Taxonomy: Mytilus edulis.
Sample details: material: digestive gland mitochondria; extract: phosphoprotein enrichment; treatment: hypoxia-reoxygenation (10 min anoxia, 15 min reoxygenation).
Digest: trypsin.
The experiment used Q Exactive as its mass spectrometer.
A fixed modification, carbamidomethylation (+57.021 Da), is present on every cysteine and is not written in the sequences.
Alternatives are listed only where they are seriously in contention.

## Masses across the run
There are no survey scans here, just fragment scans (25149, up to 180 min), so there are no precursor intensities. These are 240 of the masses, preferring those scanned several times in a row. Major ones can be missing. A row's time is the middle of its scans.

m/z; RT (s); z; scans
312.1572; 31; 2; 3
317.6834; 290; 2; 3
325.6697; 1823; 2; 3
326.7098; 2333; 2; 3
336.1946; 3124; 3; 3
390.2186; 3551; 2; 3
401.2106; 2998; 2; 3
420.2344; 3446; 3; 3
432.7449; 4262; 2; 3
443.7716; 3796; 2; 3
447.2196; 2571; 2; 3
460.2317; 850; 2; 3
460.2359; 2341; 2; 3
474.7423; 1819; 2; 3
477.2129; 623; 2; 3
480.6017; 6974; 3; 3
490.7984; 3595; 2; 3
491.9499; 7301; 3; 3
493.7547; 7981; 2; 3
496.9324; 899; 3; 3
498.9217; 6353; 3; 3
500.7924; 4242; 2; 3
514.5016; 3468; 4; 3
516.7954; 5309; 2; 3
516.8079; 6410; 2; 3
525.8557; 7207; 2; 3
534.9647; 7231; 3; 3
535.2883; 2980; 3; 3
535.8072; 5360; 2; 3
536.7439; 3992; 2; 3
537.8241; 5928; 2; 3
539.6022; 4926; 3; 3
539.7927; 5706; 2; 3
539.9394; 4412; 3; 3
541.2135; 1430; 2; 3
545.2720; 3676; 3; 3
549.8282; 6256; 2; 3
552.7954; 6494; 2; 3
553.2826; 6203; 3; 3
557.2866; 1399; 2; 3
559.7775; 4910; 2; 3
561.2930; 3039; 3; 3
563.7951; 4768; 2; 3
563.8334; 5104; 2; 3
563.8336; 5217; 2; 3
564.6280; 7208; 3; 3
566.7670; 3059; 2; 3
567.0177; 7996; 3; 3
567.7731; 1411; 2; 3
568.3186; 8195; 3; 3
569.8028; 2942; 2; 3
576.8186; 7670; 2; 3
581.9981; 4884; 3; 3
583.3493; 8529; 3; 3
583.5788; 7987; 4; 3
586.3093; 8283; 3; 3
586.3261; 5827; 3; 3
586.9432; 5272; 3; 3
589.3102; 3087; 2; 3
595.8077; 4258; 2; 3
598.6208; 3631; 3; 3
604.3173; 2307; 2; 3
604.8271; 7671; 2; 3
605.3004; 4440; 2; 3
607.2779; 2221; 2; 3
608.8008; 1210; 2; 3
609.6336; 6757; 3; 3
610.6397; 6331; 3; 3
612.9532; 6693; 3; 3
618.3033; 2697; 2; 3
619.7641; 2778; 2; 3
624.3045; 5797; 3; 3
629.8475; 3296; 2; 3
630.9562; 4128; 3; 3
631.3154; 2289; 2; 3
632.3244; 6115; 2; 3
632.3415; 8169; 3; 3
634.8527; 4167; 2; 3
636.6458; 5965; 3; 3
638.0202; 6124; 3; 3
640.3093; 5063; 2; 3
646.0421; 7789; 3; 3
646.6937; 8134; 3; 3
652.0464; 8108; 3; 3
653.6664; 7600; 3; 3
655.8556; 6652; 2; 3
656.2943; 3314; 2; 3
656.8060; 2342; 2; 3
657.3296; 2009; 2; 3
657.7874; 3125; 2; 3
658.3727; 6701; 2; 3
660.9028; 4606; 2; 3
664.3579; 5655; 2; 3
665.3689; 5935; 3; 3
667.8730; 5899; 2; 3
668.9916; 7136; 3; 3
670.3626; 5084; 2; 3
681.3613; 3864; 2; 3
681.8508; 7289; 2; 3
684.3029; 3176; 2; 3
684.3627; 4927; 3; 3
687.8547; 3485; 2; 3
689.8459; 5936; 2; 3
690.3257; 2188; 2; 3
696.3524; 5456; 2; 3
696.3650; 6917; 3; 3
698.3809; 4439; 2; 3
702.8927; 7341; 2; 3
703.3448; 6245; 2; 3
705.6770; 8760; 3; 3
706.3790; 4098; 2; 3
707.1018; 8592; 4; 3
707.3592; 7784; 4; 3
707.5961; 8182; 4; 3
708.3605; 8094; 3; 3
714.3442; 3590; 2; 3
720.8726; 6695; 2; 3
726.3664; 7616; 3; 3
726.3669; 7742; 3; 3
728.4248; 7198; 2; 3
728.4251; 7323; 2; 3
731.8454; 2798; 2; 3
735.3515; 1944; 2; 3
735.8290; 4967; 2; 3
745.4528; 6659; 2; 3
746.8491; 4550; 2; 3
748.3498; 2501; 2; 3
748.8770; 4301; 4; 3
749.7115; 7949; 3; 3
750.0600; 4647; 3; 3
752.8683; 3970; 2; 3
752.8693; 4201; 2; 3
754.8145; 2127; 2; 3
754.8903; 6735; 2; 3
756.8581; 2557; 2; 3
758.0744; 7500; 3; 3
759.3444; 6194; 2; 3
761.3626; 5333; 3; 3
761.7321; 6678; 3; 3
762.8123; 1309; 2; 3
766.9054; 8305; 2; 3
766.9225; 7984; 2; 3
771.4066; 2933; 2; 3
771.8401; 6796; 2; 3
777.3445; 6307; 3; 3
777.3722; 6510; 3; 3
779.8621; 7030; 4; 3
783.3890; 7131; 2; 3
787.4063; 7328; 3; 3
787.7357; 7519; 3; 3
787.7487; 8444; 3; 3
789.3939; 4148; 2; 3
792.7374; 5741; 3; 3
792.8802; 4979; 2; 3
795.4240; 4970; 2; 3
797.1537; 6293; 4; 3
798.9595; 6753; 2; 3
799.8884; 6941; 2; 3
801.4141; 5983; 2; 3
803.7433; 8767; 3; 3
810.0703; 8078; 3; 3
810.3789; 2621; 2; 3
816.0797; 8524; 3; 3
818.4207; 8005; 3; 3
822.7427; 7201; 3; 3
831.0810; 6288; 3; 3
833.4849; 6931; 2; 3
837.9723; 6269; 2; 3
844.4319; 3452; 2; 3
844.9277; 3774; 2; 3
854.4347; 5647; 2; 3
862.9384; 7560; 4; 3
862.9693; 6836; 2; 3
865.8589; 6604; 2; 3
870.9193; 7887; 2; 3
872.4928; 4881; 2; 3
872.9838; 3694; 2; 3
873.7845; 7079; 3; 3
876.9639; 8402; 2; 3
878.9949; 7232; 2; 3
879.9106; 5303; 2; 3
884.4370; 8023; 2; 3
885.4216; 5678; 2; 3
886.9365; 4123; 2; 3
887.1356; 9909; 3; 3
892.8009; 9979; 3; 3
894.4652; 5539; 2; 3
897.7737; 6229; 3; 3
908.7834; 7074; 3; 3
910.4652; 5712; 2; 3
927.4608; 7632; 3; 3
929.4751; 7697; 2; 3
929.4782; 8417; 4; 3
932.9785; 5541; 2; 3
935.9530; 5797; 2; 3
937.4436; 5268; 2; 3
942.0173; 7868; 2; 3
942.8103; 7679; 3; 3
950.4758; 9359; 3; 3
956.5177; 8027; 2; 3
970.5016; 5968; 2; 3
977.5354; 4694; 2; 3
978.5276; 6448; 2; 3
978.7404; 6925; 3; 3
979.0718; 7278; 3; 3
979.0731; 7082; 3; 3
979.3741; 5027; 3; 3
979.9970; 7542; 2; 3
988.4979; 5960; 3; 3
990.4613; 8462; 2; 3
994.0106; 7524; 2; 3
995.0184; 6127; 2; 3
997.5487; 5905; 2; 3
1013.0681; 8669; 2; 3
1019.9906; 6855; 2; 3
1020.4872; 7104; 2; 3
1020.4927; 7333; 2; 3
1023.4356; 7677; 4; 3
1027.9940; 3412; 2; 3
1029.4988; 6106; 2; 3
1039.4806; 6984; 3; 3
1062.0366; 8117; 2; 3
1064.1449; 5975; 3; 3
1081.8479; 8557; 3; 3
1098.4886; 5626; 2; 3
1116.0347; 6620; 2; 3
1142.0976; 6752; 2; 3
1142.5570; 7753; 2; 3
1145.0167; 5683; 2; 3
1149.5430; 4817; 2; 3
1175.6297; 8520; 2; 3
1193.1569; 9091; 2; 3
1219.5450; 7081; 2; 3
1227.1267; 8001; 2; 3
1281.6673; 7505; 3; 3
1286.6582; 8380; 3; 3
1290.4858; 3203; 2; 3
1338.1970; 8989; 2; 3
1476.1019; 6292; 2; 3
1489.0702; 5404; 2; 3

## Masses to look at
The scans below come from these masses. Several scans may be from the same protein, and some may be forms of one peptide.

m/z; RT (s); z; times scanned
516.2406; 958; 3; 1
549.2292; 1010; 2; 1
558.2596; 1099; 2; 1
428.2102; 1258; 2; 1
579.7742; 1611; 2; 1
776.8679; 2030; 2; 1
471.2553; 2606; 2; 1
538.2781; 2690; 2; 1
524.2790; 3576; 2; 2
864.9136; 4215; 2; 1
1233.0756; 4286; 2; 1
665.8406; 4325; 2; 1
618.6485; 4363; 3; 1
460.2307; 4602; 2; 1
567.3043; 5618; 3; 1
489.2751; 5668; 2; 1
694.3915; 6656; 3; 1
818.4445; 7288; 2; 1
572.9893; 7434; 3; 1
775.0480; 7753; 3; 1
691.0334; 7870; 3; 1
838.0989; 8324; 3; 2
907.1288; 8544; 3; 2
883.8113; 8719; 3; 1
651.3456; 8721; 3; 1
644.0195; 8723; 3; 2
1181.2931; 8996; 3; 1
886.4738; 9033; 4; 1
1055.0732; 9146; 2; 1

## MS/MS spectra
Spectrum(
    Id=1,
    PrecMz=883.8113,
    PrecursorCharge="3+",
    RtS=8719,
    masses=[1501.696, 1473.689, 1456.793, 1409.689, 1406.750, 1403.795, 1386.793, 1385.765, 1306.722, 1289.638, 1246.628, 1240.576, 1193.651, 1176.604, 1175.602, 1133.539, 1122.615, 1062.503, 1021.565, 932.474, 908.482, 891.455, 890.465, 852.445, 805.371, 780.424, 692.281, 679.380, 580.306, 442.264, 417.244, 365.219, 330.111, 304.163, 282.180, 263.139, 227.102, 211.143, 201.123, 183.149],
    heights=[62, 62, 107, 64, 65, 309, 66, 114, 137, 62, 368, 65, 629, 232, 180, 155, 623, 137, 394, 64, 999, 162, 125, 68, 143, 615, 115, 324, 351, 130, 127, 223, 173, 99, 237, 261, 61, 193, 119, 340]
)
Interpretation: ISNFDDLKELAPIATLQTVYLER - 99%
Protein: PPP1R7 (MEDL_3825, A0A8S3Q1M4)
Annotated peaks:
183.149: int(PI-CO)
201.123: b2
211.143: int(PI)
263.139: int(VY)
282.180: int(LAP)
304.163: y2
417.244: y3
442.264: int(KELA)
580.306: y4
679.380: y5
692.281: b6
780.424: y6
805.371: b7
890.465: y7-H2O
891.455: y7-NH3
908.482: y7
1021.565: y8
1062.503: b9
1122.615: y9
1175.602: b10
1176.604: b10 isotope
1193.651: y10
1246.628: b11
1306.722: y11
1385.765: y12-H2O
1403.795: y12

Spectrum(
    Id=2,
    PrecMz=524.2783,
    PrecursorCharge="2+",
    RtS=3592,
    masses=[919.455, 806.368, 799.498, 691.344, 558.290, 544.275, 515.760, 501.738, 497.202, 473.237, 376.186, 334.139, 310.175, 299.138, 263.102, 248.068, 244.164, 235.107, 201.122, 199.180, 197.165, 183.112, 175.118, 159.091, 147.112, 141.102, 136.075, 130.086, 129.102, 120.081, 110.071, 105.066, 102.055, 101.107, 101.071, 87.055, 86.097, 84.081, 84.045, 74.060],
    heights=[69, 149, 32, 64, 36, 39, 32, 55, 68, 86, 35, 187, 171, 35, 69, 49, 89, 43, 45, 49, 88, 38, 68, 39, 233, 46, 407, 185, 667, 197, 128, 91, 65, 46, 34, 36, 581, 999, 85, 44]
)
Interpretation: KIDFAYYK - 99%
Protein: ATPeF0D (MEDL_6716, A0A8S3Q7P2)
Annotated peaks:
84.081: immonium K-NH3
86.097: immonium L/I
101.107: a1
120.081: immonium F
129.102: y1-H2O
130.086: y1-NH3
136.075: immonium Y
147.112: y1
235.107: int(AY)
263.102: int(DF)
310.175: y2
334.139: int(DFA)
376.186: int(IDF)
473.237: y3
497.202: int(DFAY)
515.760: precursor-NH3++
544.275: y4
558.290: b5-NH3
691.344: y5
806.368: y6
919.455: y7

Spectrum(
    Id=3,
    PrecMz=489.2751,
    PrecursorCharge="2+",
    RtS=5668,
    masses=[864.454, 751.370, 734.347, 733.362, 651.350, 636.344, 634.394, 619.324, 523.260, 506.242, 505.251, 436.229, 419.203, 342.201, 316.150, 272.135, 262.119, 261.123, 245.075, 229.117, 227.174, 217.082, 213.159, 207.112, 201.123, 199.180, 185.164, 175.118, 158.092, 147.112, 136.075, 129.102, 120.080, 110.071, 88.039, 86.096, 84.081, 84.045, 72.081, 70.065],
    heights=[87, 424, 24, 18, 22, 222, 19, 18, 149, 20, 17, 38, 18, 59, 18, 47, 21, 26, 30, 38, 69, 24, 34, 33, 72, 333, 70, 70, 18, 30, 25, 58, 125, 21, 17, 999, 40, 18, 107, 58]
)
Interpretation: LLDLSFNR - 99%
Protein: PPP1R7 (MEDL_3825, A0A8S3Q1M4)
Annotated peaks:
86.096: immonium L/I
88.039: immonium D
120.080: immonium F
158.092: y1-NH3
175.118: y1
199.180: a2
201.123: int(LS)
227.174: b2
229.117: int(LD)
262.119: int(FN)
272.135: y2-NH3
316.150: int(DLS)
342.201: b3
419.203: y3-NH3
436.229: y3
505.251: y4-H2O
523.260: y4
636.344: y5
733.362: y6-H2O
734.347: y6-NH3
751.370: y6
864.454: y7

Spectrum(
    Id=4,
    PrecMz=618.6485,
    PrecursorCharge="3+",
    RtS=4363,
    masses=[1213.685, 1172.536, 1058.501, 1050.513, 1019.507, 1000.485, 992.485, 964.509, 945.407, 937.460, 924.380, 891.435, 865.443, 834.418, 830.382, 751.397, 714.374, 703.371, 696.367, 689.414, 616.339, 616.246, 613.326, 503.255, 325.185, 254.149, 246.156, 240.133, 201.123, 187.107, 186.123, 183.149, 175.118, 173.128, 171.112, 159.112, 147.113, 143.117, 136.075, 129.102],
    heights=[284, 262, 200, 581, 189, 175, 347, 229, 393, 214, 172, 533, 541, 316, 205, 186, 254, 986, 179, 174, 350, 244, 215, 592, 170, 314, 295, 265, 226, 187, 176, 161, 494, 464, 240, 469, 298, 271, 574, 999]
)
Interpretation: EKLTPLNIDTICHDGK - 90%
Protein: Hsp90 chaperone protein kinase-targeting subunit (MEDL_31405, A0A8S3SFA7)
Annotated peaks:
129.102: y1-H2O
147.113: y1
186.123: y2-H2O
187.107: y2-NH3
240.133: b2-H2O
616.246: y5
830.382: y7
945.407: y8
1058.501: y9
1172.536: y10

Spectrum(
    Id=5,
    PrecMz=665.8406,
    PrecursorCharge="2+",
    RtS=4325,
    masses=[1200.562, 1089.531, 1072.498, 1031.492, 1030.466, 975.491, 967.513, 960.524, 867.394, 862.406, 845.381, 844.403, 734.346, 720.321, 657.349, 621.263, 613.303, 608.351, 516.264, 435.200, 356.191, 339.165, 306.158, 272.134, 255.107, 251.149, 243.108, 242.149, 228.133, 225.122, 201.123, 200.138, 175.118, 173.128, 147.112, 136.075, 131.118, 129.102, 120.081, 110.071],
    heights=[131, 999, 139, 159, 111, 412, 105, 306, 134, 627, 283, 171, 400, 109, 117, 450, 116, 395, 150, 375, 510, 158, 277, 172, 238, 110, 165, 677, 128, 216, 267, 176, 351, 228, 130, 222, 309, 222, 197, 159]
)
Interpretation: IQNIQIADEMR - 99%
Protein: Ig-like domain-containing protein (MEDL_45308, A0A8S3TS56)
Annotated peaks:
175.118: y1
200.138: int(NI-CO)
225.122: b2-NH3
228.133: int(NI)
242.149: b2
243.108: int(QN)
306.158: y2
339.165: b3-NH3
356.191: b3
435.200: y3
621.263: y5
734.346: y6
844.403: y7-H2O
845.381: y7-NH3
862.406: y7
975.491: y8
1072.498: y9-NH3
1089.531: y9
1200.562: y10-NH3

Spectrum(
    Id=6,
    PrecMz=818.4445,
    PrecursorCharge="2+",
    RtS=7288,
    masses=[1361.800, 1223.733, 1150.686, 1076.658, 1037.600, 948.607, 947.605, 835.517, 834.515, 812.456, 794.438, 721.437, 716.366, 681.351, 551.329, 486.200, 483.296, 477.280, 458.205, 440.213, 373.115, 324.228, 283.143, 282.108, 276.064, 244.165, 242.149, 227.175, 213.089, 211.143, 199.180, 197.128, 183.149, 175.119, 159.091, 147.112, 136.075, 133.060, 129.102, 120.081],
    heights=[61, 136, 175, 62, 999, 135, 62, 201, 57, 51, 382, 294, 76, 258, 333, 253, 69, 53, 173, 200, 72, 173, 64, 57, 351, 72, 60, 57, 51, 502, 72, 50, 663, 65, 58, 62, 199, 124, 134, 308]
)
Interpretation: DCPIIPDVQLQLPK - 90%
Protein: POLG (MEDL_34641, A0A8S3SLJ1)
Annotated peaks:
129.102: y1-H2O
147.112: y1
244.165: y2
276.064: b2
324.228: int(PII)
373.115: b3
440.213: int(PDVQ)
458.205: a4
486.200: b4
681.351: int(PDVQLQ)
1037.600: y9
1150.686: y10

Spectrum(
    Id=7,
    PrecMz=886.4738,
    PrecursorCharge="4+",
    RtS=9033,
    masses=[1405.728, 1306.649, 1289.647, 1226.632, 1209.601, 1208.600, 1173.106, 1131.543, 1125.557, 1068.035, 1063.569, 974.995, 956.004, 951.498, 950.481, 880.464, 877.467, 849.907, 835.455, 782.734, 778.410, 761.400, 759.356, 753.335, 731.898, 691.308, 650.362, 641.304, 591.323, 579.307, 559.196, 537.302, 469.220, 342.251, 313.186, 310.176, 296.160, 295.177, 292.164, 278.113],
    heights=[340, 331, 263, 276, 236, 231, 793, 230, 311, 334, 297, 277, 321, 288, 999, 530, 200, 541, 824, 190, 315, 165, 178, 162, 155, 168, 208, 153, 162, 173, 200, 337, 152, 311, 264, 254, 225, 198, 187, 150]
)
Interpretation: LIPEIEKELTTVDEENAVIVENLDGQINLYK via the M+1 peak - 55%
Protein: ATPeF0D (MEDL_6716, A0A8S3Q7P2), if the peptide is right
Annotated peaks:
292.164: y2-H2O
310.176: y2
537.302: y4
761.400: y6-NH3
835.455: y7
950.481: y8
1063.569: y9
1289.647: y11-NH3
1306.649: y11
1405.728: y12

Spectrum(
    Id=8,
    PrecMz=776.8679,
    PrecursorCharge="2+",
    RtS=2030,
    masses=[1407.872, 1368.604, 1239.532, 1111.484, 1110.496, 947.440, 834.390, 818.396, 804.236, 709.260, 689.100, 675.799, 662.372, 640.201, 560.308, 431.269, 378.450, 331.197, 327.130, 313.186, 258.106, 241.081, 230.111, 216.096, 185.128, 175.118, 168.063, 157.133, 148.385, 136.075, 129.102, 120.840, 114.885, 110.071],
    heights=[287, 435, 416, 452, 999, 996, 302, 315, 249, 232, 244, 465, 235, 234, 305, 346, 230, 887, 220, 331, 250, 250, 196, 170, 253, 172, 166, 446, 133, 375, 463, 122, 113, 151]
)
Interpretation: AIQEYEEEERQK via the M+1 peak - 99%
Protein: Hsp90 chaperone protein kinase-targeting subunit (MEDL_31405, A0A8S3SFA7)
Annotated peaks:
129.102: y1-H2O
136.075: immonium Y
157.133: a2
185.128: b2
230.111: int(QE-CO)
258.106: int(QE)
313.186: b3
431.269: y3
560.308: y4
675.799: y10-NH3++
818.396: y6
947.440: y7
1110.496: y8
1239.532: y9

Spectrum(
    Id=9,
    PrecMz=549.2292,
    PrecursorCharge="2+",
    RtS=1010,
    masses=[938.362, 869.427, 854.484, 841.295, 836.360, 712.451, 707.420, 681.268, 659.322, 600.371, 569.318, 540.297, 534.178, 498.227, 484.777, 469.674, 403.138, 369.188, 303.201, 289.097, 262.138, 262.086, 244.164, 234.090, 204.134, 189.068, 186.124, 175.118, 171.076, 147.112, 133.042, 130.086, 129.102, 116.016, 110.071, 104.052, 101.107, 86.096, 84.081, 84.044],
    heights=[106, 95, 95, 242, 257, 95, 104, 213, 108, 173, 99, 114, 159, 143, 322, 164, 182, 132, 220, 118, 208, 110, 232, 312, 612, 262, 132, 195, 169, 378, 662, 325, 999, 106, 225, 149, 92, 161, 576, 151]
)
Interpretation: CTCQNMVGK - 99%
Protein: Ig-like domain-containing protein (MEDL_45308, A0A8S3TS56)
Annotated peaks:
84.044: immonium Q-NH3
84.081: immonium K-NH3
101.107: immonium K
104.052: immonium M
129.102: y1-H2O
130.086: y1-NH3
133.042: a1
147.112: y1
186.124: y2-H2O
204.134: y2
234.090: a2
262.086: b2
303.201: y3
403.138: int(CQN)
534.178: int(CQNM)

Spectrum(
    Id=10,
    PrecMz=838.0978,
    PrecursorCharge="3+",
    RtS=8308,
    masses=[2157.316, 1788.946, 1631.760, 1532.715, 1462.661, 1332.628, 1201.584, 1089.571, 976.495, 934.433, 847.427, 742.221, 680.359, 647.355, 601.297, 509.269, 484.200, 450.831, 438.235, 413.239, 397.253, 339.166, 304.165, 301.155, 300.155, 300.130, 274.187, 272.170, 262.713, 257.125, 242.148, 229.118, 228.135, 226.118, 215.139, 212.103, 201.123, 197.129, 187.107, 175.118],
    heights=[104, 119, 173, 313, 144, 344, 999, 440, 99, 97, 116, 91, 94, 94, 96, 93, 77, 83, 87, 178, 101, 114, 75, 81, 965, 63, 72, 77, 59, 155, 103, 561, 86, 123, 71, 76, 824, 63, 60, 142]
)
Interpretation: DIALLQQVVAEMPQEEASYHIK - 90%
Protein: Hsp90 chaperone protein kinase-targeting subunit (MEDL_31405, A0A8S3SFA7)
Annotated peaks:
201.123: a2
226.118: int(PQ)
228.135: int(QV)
229.118: b2
242.148: int(LQ)
257.125: int(QQ)
300.155: b3
397.253: y3
413.239: b4
484.200: int(PQEE)
601.297: y10++
647.355: y5
847.427: y7
1201.584: y10
1332.628: y11
1532.715: y13
1631.760: y14

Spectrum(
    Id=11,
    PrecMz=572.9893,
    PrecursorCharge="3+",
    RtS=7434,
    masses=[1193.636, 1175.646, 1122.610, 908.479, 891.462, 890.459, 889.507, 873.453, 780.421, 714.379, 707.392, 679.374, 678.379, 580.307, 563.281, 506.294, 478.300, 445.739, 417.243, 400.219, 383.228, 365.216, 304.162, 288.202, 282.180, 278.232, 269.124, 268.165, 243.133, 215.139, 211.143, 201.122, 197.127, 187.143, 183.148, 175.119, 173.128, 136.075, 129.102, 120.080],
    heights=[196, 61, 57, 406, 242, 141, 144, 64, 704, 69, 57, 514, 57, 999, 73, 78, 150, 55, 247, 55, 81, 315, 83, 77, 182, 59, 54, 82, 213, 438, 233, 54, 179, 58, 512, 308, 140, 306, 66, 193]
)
Compared with scan 1, the neutral mass is about 932.47 Da lighter. Recurring here: that scan's y2, y3, y4, y5, y6, y7, y9 and y10. Moved by the same mass: that scan's b10 to 243.133 (b2 here).
Interpretation: ELAPIATLQTVYLER - 99%
Protein: PPP1R7 (MEDL_3825, A0A8S3Q1M4)
Annotated peaks:
136.075: immonium Y
173.128: int(TV-CO)
175.119: y1
183.148: int(PI-CO)
201.122: int(TV)
211.143: int(PI)
215.139: a2
243.133: b2
282.180: int(LAP)
304.162: y2
383.228: int(PIAT)
400.219: y3-NH3
417.243: y3
445.739: y7-H2O++
506.294: b5-H2O
563.281: y4-NH3
580.307: y4
678.379: b7-H2O
679.374: y5
780.421: y6
908.479: y7
1122.610: y9
1175.646: y10-H2O
1193.636: y10

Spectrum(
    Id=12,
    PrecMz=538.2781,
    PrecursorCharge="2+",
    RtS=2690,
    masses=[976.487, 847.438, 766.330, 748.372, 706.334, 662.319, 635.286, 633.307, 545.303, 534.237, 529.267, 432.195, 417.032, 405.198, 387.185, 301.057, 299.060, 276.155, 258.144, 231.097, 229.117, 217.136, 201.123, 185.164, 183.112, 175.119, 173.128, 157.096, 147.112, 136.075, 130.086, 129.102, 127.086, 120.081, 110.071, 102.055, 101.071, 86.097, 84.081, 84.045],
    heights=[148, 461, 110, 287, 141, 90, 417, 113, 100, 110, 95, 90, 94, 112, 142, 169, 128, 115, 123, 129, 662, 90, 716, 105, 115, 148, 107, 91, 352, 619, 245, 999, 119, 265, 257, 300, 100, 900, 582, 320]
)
Interpretation: VEVLTEEEK - 99%
Protein: Hsp90 chaperone protein kinase-targeting subunit (MEDL_31405, A0A8S3SFA7)
Annotated peaks:
84.045: immonium E-H2O
84.081: immonium K-NH3
86.097: immonium L/I
102.055: immonium E
129.102: y1-H2O
130.086: y1-NH3
147.112: y1
201.123: a2
229.117: b2
231.097: int(TE)
258.144: y2-H2O
276.155: y2
387.185: y3-H2O
405.198: y3
529.267: precursor-H2O++
534.237: y4
635.286: y5
748.372: y6
847.438: y7
976.487: y8

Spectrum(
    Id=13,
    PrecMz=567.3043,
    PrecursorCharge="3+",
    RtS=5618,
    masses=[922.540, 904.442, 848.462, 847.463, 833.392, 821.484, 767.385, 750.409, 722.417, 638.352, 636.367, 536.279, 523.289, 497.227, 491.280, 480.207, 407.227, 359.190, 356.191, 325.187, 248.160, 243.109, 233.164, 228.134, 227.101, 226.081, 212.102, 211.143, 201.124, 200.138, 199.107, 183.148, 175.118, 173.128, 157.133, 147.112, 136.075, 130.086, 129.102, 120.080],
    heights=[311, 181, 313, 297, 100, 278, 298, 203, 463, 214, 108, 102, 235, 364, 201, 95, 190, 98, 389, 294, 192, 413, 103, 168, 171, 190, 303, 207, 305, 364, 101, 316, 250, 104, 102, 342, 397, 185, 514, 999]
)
Interpretation: NQLPDINKLQLEM(+15.99)K - 90%
Protein: Hsp90 chaperone protein kinase-targeting subunit (MEDL_31405, A0A8S3SFA7)
Annotated peaks:
129.102: y1-H2O
130.086: y1-NH3
147.112: y1
212.102: y3++
226.081: b2-NH3
243.109: b2
356.191: b3
359.190: y3-CH4SO
536.279: y4

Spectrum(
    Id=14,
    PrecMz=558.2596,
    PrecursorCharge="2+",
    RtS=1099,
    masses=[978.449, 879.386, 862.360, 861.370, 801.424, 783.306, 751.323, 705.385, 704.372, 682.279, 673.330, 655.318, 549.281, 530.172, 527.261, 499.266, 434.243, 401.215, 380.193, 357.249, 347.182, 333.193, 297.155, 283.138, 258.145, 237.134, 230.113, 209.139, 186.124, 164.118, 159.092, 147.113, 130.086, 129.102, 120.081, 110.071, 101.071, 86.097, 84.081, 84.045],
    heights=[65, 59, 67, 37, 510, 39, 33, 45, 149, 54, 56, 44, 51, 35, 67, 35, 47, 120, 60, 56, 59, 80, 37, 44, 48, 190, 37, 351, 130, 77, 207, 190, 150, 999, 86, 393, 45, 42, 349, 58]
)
Interpretation: HVQSDDTWK - 99%
Protein: POLG (MEDL_34641, A0A8S3SLJ1)
Annotated peaks:
84.045: immonium Q-NH3
84.081: immonium K-NH3
101.071: immonium Q
110.071: immonium H
129.102: y1-H2O
130.086: y1-NH3
147.113: y1
159.092: immonium W
209.139: a2
237.134: b2
333.193: y2
347.182: b3-H2O
434.243: y3
682.279: b6
751.323: y6
861.370: y7-H2O
862.360: y7-NH3
879.386: y7
978.449: y8

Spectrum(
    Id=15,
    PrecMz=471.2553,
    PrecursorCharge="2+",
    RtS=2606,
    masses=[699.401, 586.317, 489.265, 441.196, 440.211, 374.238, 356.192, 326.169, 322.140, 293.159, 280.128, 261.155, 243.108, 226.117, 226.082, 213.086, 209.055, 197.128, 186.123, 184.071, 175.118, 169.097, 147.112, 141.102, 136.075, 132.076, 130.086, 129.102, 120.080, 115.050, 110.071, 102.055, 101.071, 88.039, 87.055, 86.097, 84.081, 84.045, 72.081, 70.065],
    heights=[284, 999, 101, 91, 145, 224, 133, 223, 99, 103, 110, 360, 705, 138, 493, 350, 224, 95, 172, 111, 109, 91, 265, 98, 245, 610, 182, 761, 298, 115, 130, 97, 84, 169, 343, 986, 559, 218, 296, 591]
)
Relative to scan 13, the neutral mass is about 758.40 Da lighter. Shared peaks include that scan's b2, b3 and y1.
Interpretation: NQLPDINK - 99%
Protein: Hsp90 chaperone protein kinase-targeting subunit (MEDL_31405, A0A8S3SFA7)
Annotated peaks:
70.065: immonium P
84.045: immonium Q-NH3
84.081: immonium K-NH3
86.097: immonium L/I
87.055: a1
88.039: immonium D
101.071: immonium Q
129.102: y1-H2O
130.086: y1-NH3
147.112: y1
213.086: int(PD)
226.082: b2-NH3
243.108: b2
261.155: y2
326.169: int(LPD)
356.192: b3
374.238: y3
440.211: int(PDIN)
489.265: y4
586.317: y5
699.401: y6

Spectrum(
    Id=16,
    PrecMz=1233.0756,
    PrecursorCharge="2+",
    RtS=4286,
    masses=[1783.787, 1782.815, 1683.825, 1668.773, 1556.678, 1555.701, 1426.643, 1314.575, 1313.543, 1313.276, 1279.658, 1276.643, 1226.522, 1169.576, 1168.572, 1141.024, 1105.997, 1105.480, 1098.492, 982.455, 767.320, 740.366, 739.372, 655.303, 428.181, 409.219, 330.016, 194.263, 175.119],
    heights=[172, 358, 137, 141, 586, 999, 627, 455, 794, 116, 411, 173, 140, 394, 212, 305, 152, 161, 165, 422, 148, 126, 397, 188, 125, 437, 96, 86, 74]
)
Interpretation: AIAPDNTNIEISEDQDSKDAYR - 99%
Protein: Ig-like domain-containing protein (MEDL_45308, A0A8S3TS56)
Annotated peaks:
175.119: y1
409.219: y3
655.303: int(PDNTNI)
739.372: y6
982.455: y8
1105.480: y19++
1141.024: y20++
1226.522: y10
1313.543: y11
1426.643: y12
1555.701: y13
1668.773: y14
1782.815: y15

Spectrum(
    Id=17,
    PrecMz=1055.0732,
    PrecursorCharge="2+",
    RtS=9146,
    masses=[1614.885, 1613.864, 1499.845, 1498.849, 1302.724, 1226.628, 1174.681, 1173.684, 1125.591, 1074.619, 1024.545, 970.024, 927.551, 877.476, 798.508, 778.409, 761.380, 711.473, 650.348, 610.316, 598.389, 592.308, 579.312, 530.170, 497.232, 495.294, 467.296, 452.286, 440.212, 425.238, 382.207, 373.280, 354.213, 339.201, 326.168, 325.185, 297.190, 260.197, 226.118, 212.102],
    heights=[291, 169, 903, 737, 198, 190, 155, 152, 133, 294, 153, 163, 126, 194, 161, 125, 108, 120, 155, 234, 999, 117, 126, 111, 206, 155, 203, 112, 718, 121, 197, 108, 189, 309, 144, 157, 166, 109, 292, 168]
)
Interpretation: LGPGGLDPVEVFESLPQILK via the M+1 peak - 65%
Protein: Hsp90 chaperone protein kinase-targeting subunit (MEDL_31405, A0A8S3SFA7), if the peptide is right
Annotated peaks:
212.102: int(GPG)
226.118: int(PQ)
260.197: y2
297.190: a4
325.185: b4
326.168: int(LDP)
339.201: int(LPQ)
354.213: a5
373.280: y3
382.207: b5
425.238: int(LDPV)
440.212: int(PGGLD)
452.286: int(LPQI)
467.296: a6
495.294: b6
592.308: b7-H2O
598.389: y5
610.316: b7
711.473: y6
798.508: y7
927.551: y8
1074.619: y9
1173.684: y10
1174.681: y10 isotope
1302.724: y11
1498.849: y13
1499.845: y13 isotope
1613.864: y14

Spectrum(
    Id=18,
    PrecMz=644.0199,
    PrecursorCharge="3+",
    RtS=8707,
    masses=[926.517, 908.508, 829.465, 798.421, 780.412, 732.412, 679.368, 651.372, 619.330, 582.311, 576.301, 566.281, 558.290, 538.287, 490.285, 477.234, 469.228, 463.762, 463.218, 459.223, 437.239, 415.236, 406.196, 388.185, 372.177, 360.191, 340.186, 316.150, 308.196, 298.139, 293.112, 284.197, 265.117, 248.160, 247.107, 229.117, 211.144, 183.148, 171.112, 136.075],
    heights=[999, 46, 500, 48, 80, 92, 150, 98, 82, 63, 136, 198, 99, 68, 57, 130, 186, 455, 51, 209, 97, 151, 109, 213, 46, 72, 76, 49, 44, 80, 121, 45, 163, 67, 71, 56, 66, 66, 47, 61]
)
Interpretation: EYIAVLDSLPPLEEITK - 99%
Protein: ATPeF0D (MEDL_6716, A0A8S3Q7P2)
Annotated peaks:
136.075: immonium Y
171.112: int(AV)
183.148: int(LP-CO)
211.144: int(LP)
229.117: int(LD)
248.160: y2
265.117: a2
284.197: int(IAV)
293.112: b2
298.139: int(LDS-H2O)
308.196: int(LPP)
316.150: int(LDS)
340.186: int(PLE)
372.177: int(LEE)
388.185: b3-H2O
406.196: b3
415.236: y7++
437.239: int(PPLE)
459.223: b4-H2O
463.762: y8++
469.228: int(PLEE)
477.234: b4
490.285: y4
558.290: b5-H2O
566.281: int(PPLEE)
576.301: b5
582.311: int(PLEEI)
619.330: y5
679.368: int(PPLEEI)
732.412: y6
829.465: y7
908.508: y8-H2O
926.517: y8

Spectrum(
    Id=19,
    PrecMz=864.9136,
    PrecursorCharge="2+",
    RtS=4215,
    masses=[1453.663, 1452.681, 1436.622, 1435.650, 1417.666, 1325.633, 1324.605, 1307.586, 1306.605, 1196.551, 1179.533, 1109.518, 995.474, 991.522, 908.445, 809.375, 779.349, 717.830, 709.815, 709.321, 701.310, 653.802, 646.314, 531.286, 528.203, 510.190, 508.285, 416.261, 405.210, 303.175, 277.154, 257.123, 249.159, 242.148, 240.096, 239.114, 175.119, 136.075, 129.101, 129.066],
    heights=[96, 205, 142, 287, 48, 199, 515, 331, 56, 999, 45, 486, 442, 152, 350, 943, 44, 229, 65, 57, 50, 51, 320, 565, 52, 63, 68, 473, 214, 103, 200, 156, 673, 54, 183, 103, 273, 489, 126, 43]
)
Interpretation: YIQQSNSVYDDLQR - 99%
Protein: POLG (MEDL_34641, A0A8S3SLJ1)
Annotated peaks:
136.075: immonium Y
175.119: y1
242.148: int(IQ)
249.159: a2
257.123: int(QQ)
277.154: b2
303.175: y2
405.210: b3
416.261: y3
531.286: y4
646.314: y5
653.802: y11-H2O++
717.830: y12-H2O++
809.375: y6
908.445: y7
995.474: y8
1109.518: y9
1179.533: y10-NH3
1196.551: y10
1306.605: y11-H2O
1307.586: y11-NH3
1324.605: y11
1435.650: y12-NH3
1452.681: y12

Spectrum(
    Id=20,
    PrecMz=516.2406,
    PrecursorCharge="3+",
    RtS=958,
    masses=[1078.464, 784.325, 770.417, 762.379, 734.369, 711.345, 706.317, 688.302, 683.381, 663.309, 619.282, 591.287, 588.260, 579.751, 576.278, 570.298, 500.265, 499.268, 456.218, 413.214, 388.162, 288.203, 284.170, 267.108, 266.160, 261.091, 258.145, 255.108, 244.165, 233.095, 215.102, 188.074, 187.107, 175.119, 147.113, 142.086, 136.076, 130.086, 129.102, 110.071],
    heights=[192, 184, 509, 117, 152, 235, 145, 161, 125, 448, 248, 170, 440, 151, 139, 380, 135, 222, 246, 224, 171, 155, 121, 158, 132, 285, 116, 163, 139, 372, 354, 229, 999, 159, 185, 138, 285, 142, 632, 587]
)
Interpretation: DRPSYSQPTDNHK via the M+2 peak - 95%
Protein: SH3KBP1 (MEDL_15033, A0A8S3R1A4)
Annotated peaks:
110.071: immonium H
129.102: y1-H2O
130.086: y1-NH3
136.076: immonium Y
147.113: y1
255.108: b2-NH3
266.160: y2-H2O
284.170: y2
456.218: b4
591.287: a5
619.282: b5
688.302: b6-H2O
706.317: b6
711.345: y6

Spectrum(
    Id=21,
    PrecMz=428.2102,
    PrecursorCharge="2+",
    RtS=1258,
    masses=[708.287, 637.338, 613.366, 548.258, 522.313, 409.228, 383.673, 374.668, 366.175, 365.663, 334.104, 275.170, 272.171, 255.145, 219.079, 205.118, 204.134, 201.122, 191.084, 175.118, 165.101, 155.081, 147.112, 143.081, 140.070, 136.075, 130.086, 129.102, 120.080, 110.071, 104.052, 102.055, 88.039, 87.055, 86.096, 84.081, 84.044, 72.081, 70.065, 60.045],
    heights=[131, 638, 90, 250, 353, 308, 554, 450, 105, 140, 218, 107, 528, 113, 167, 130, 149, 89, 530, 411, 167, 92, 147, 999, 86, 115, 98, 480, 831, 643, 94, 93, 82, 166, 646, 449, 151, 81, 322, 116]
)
Interpretation: SMDIHPR - 99%
Protein: Hsp90 chaperone protein kinase-targeting subunit (MEDL_31405, A0A8S3SFA7)
Annotated peaks:
60.045: a1
70.065: immonium P
86.096: immonium L/I
88.039: immonium D
104.052: immonium M
110.071: immonium H
175.118: y1
191.084: a2
219.079: b2
255.145: y2-NH3
272.171: y2
334.104: b3
366.175: int(DIH)
409.228: y3
522.313: y4
637.338: y5

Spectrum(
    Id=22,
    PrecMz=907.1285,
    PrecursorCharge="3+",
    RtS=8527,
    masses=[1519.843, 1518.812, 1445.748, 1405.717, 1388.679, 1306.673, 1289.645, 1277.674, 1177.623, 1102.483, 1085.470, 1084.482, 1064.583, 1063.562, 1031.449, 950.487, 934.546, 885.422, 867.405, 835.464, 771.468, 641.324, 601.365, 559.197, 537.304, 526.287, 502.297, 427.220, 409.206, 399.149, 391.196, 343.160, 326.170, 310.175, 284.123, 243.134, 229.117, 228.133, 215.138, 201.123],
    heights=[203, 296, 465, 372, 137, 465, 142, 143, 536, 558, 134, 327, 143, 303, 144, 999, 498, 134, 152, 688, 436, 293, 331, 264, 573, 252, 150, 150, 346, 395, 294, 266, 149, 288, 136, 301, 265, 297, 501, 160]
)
Interpretation: ELTTVDEENAVIVENLDGQINLYK - 99%
Protein: ATPeF0D (MEDL_6716, A0A8S3Q7P2)
Annotated peaks:
201.123: int(TV)
215.138: a2
228.133: int(NL)
229.117: int(VE)
243.134: b2
310.175: y2
326.170: b3-H2O
343.160: int(VEN)
391.196: int(NLY)
427.220: b4-H2O
526.287: b5-H2O
537.304: y4
641.324: b6-H2O
835.464: y7
950.487: y8
1031.449: b9
1063.562: y9
1084.482: b10-H2O
1085.470: b10-NH3
1102.483: b10
1177.623: y10
1289.645: y11-NH3
1306.673: y11
1388.679: y12-NH3
1405.717: y12
1518.812: y13

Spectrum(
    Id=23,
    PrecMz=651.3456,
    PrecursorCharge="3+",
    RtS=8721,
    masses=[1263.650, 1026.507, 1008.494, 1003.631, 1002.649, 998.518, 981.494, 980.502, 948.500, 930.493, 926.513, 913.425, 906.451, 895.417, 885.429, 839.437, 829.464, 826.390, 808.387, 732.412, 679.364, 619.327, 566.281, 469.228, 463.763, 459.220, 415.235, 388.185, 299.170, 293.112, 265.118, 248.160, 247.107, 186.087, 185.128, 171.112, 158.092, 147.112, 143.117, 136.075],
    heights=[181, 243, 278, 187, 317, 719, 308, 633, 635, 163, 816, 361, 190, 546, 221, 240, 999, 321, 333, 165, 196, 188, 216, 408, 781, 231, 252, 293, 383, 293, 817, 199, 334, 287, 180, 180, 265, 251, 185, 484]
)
Compared with scan 18, the neutral mass is about 21.98 Da heavier. Recurring here: scan 18's b2, y2, y5, y6, y7, y7++, y8 and y8++.
Interpretation: EYIAVLDSLPPLEEITK and a sodium ion in place of a proton (+21.982 Da), position not fixed by the fragments - 90%
Protein: ATPeF0D (MEDL_6716, A0A8S3Q7P2)
Annotated peaks:
136.075: immonium Y
143.117: int(AV-CO)
147.112: y1
171.112: int(AV)
185.128: int(IA)
248.160: y2
265.118: a2
293.112: b2
388.185: b3-H2O
415.235: y7++
459.220: b4-H2O
463.763: y8++
469.228: int(PLEE)
566.281: int(PPLEE)
619.327: y5
679.364: int(PPLEEI)
732.412: y6
808.387: b7-H2O
826.390: b7
829.464: y7
885.429: a8
895.417: b8-H2O
913.425: b8
926.513: y8
998.518: a9
1008.494: b9-H2O
1026.507: b9
1263.650: y11

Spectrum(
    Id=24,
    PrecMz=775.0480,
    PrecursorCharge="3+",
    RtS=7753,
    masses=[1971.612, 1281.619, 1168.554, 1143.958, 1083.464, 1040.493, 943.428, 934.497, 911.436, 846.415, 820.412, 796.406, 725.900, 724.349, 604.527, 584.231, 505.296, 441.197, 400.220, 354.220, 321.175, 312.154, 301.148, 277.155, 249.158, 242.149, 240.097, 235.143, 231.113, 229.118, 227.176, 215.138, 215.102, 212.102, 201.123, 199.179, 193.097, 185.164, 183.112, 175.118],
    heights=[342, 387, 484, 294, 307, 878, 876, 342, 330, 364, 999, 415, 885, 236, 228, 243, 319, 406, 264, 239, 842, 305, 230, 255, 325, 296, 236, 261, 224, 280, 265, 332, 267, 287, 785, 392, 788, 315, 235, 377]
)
Interpretation: VTQAADDIEVLQEDYQALSSK - 99%
Protein: EXOC1 (MEDL_20366, A0A8S3RHU5)
Annotated peaks:
183.112: b2-H2O
201.123: b2
301.148: int(TQA)
312.154: b3-NH3
321.175: y3
400.220: b4
505.296: y5
796.406: y7
911.436: y8
943.428: b9
1040.493: y9
1168.554: y10
1281.619: y11

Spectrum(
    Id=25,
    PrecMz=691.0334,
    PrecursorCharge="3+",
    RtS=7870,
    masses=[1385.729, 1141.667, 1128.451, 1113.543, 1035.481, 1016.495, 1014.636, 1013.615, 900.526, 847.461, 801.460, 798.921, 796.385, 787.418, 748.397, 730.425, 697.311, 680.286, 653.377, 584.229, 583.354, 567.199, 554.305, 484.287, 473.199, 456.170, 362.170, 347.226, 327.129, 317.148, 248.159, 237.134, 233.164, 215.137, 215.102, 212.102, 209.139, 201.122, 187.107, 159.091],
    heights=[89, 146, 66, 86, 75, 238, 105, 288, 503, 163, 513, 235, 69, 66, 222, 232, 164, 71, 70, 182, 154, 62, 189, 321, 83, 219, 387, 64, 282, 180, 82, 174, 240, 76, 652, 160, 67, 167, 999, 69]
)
Interpretation: DVFLPNDEQLVAFVHVTK - 99%
Protein: EXOC1 (MEDL_20366, A0A8S3RHU5)
Annotated peaks:
187.107: a2
201.122: int(VT)
209.139: int(VH-CO)
212.102: int(PN)
215.102: b2
237.134: int(VH)
248.159: y2
327.129: int(PND)
347.226: y3
362.170: b3
456.170: int(PNDE)
484.287: y4
583.354: y5
584.229: int(PNDEQ)
697.311: int(PNDEQL)
730.425: y6
798.921: y14++
801.460: y7
900.526: y8
1013.615: y9
1141.667: y10
1385.729: y12

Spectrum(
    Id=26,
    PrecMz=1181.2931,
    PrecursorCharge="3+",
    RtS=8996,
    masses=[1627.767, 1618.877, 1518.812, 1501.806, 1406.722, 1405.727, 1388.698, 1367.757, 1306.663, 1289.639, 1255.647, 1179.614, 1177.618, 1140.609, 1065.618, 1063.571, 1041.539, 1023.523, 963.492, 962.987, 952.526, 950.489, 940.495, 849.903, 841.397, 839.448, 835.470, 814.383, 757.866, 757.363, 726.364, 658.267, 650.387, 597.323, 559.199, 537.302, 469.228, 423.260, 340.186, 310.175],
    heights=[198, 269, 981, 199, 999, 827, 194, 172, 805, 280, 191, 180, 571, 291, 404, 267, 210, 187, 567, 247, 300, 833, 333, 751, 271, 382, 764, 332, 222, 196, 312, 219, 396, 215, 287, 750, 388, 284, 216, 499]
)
Relative to scan 22, this peptide measures about 822.49 Da heavier. Recurring here: that scan's y4, y7, y8, y9, y10, y11, y12 and y13. Moved by the same mass: scan 22's b2 to 1065.618 (b9 here).
Interpretation: LIPEIEKELTTVDEENAVIVENLDGQINLYK - 90%
Protein: ATPeF0D (MEDL_6716, A0A8S3Q7P2)
Annotated peaks:
310.175: y2
340.186: int(IPE)
423.260: y3
469.228: int(PEIE)
537.302: y4
597.323: int(PEIEK)
650.387: y5
726.364: int(PEIEKE)
835.470: y7
950.489: y8
952.526: b8
962.987: b17++
1063.571: y9
1065.618: b9
1177.618: y10
1289.639: y11-NH3
1306.663: y11
1388.698: y12-NH3
1405.727: y12
1406.722: y12 isotope
1518.812: y13

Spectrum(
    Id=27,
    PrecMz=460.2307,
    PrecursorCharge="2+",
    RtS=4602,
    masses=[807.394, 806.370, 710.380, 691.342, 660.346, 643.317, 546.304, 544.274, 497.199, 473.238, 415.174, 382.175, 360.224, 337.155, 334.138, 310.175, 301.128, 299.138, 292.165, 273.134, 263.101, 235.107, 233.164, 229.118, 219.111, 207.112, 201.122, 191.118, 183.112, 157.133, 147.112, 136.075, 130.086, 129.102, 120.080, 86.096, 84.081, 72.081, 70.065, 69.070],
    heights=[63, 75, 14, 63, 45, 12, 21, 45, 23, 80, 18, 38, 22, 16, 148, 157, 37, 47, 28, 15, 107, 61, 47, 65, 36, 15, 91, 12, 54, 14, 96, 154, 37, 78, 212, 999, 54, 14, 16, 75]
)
Relative to scan 2, the neutral mass is about 128.10 Da lighter. Shared peaks include scan 2's y1, y2, y3, y4, y5 and y6.
Interpretation: IDFAYYK - 99%
Protein: ATPeF0D (MEDL_6716, A0A8S3Q7P2)
Annotated peaks:
84.081: immonium K-NH3
86.096: immonium L/I
120.080: immonium F
129.102: y1-H2O
130.086: y1-NH3
136.075: immonium Y
147.112: y1
191.118: int(FA-CO)
201.122: a2
207.112: int(AY-CO)
219.111: int(FA)
229.118: b2
235.107: int(AY)
263.101: int(DF)
292.165: y2-H2O
310.175: y2
334.138: int(DFA)
382.175: int(FAY)
473.238: y3
497.199: int(DFAY)
544.274: y4
691.342: y5
806.370: y6

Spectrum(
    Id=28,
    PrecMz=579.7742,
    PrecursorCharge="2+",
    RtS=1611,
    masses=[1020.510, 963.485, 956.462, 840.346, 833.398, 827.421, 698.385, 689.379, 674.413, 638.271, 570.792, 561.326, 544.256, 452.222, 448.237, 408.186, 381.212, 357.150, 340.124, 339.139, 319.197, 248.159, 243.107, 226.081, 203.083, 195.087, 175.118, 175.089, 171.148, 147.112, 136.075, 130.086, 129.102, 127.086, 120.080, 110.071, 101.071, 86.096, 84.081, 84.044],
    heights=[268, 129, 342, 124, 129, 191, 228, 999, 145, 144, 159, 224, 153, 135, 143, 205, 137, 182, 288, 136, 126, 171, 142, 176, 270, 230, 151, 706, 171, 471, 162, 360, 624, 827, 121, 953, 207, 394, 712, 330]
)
Interpretation: AMEEHLEATK - 99%
Protein: mitogen-activated protein kinase kinase (MEDL_66956, A0A8S3VCR2)
Annotated peaks:
84.044: immonium E-H2O
84.081: immonium K-NH3
86.096: immonium L/I
110.071: immonium H
129.102: y1-H2O
130.086: y1-NH3
147.112: y1
175.089: a2
203.083: b2
248.159: y2
319.197: y3
448.237: y4
544.256: y9++
561.326: y5
698.385: y6
827.421: y7
840.346: b7
956.462: y8

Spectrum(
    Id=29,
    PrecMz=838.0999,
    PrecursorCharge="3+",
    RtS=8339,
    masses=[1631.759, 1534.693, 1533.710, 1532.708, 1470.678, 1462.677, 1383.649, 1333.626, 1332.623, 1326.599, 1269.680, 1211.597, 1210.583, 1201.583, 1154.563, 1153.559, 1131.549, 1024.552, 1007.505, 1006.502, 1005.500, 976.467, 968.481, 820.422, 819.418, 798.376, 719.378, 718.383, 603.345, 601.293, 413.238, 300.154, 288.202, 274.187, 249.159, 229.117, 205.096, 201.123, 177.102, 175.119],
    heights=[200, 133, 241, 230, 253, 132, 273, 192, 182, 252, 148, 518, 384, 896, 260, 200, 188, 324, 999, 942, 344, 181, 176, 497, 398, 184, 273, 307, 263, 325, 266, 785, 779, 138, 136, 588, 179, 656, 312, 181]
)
Same precursor as scan 10. Shared peaks include scan 10's b2, b3, b4, y10, y10++, y11, y13 and y14.
Interpretation: DIALLQQVVAEMPQEEASYHIK - 90%
Protein: Hsp90 chaperone protein kinase-targeting subunit (MEDL_31405, A0A8S3SFA7)
Annotated peaks:
201.123: a2
229.117: b2
300.154: b3
413.238: b4
601.293: y10++
718.383: y6
976.467: y8
1201.583: y10
1332.623: y11
1333.626: y11 isotope
1532.708: y13
1533.710: y13 isotope
1631.759: y14

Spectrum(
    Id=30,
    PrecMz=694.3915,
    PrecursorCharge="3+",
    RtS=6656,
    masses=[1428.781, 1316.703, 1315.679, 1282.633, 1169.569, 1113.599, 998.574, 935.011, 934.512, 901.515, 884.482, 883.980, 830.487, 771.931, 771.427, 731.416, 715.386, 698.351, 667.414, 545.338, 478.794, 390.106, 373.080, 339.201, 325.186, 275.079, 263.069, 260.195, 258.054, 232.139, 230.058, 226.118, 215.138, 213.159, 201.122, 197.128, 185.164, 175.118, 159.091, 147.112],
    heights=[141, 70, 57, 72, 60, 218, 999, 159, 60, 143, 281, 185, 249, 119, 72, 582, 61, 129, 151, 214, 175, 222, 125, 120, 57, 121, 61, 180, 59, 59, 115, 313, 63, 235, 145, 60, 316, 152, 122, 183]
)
Interpretation: IVTPQILEDDVRQEAILK via the M+1 peak - 90%
Protein: Large ribosomal subunit protein uL16m (MEDL_21705, A0A8S3RL38)
Annotated peaks:
147.112: y1
185.164: a2
213.159: b2
260.195: y2
339.201: int(PQI)
478.794: y8++
771.427: y13++
771.931: y13++ isotope
883.980: y15++
884.482: y15++ isotope
934.512: y16++
935.011: y16++ isotope
1315.679: y11

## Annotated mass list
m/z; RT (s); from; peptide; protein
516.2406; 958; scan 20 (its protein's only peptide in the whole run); DRPSYSQPTDNHK via the M+2 peak; SH3KBP1 (A0A8S3R1A4) (rests on one peptide)
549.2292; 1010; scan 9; CTCQNMVGK; Ig-like domain-containing protein (A0A8S3TS56)
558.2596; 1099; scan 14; HVQSDDTWK; POLG (A0A8S3SLJ1)
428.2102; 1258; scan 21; SMDIHPR; Hsp90 chaperone protein kinase-targeting subunit (A0A8S3SFA7)
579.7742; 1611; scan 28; AMEEHLEATK; mitogen-activated protein kinase kinase (A0A8S3VCR2)
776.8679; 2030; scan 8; AIQEYEEEERQK via the M+1 peak; Hsp90 chaperone protein kinase-targeting subunit (A0A8S3SFA7)
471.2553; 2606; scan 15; NQLPDINK; Hsp90 chaperone protein kinase-targeting subunit (A0A8S3SFA7)
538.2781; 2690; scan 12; VEVLTEEEK; Hsp90 chaperone protein kinase-targeting subunit (A0A8S3SFA7)
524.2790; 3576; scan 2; KIDFAYYK; ATPeF0D (A0A8S3Q7P2)
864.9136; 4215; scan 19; YIQQSNSVYDDLQR; POLG (A0A8S3SLJ1)
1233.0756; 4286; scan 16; AIAPDNTNIEISEDQDSKDAYR; Ig-like domain-containing protein (A0A8S3TS56)
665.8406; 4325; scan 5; IQNIQIADEMR; Ig-like domain-containing protein (A0A8S3TS56)
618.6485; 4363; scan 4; EKLTPLNIDTICHDGK; Hsp90 chaperone protein kinase-targeting subunit (A0A8S3SFA7)
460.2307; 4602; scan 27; IDFAYYK; ATPeF0D (A0A8S3Q7P2)
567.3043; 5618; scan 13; NQLPDINKLQLEM(+15.99)K; Hsp90 chaperone protein kinase-targeting subunit (A0A8S3SFA7)
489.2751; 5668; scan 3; LLDLSFNR; PPP1R7 (A0A8S3Q1M4)
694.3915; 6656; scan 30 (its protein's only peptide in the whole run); IVTPQILEDDVRQEAILK via the M+1 peak; Large ribosomal subunit protein uL16m (A0A8S3RL38) (rests on one peptide)
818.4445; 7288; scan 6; DCPIIPDVQLQLPK; POLG (A0A8S3SLJ1)
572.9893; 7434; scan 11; ELAPIATLQTVYLER; PPP1R7 (A0A8S3Q1M4)
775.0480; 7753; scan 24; VTQAADDIEVLQEDYQALSSK; EXOC1 (A0A8S3RHU5)
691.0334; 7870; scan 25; DVFLPNDEQLVAFVHVTK; EXOC1 (A0A8S3RHU5)
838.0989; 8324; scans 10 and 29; DIALLQQVVAEMPQEEASYHIK; Hsp90 chaperone protein kinase-targeting subunit (A0A8S3SFA7)
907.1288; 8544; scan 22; ELTTVDEENAVIVENLDGQINLYK; ATPeF0D (A0A8S3Q7P2)
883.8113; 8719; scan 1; ISNFDDLKELAPIATLQTVYLER; PPP1R7 (A0A8S3Q1M4)
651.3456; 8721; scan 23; EYIAVLDSLPPLEEITK and a sodium ion in place of a proton (+21.982 Da), position not fixed by the fragments; ATPeF0D (A0A8S3Q7P2)
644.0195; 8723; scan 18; EYIAVLDSLPPLEEITK; ATPeF0D (A0A8S3Q7P2)
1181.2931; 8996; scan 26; LIPEIEKELTTVDEENAVIVENLDGQINLYK; ATPeF0D (A0A8S3Q7P2)
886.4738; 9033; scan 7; LIPEIEKELTTVDEENAVIVENLDGQINLYK via the M+1 peak (uncertain); ATPeF0D (A0A8S3Q7P2), if the peptide is right
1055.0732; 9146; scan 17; LGPGGLDPVEVFESLPQILK via the M+1 peak (uncertain); Hsp90 chaperone protein kinase-targeting subunit (A0A8S3SFA7), if the peptide is right

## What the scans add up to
- Scans 1, 3 and 11: 3 peptides of PPP1R7 (MEDL_3825, A0A8S3Q1M4). These scans cover residues 43-50 and 205-227 of its 262 residues.
- Scans 2, 18, 22, 23, 26 and 27: 5 peptides of ATPeF0D (MEDL_6716, A0A8S3Q7P2). These scans cover residues 51-58 and 88-135 of its 177 residues. Scan 7 may belong here too.
- Scans 4, 8, 10, 12, 13, 15, 21 and 29: 7 peptides of Hsp90 chaperone protein kinase-targeting subunit (MEDL_31405, A0A8S3SFA7). These scans cover residues 76-89, 109-124, 136-144, 225-231, 274-285 and 313-334 of its 375 residues. Scan 17 may belong here too.
- Scans 5, 9 and 16: 3 peptides of Ig-like domain-containing protein (MEDL_45308, A0A8S3TS56). These scans cover residues 67-88, 103-113 and 208-216 of its 365 residues.
- Scans 6, 14 and 19: 3 peptides of POLG (MEDL_34641, A0A8S3SLJ1). These scans cover residues 121-134, 341-349 and 436-449 of its 750 residues.
- Scans 24 and 25: 2 peptides of EXOC1 (MEDL_20366, A0A8S3RHU5). These scans cover residues 43-60 and 180-200 of its 591 residues.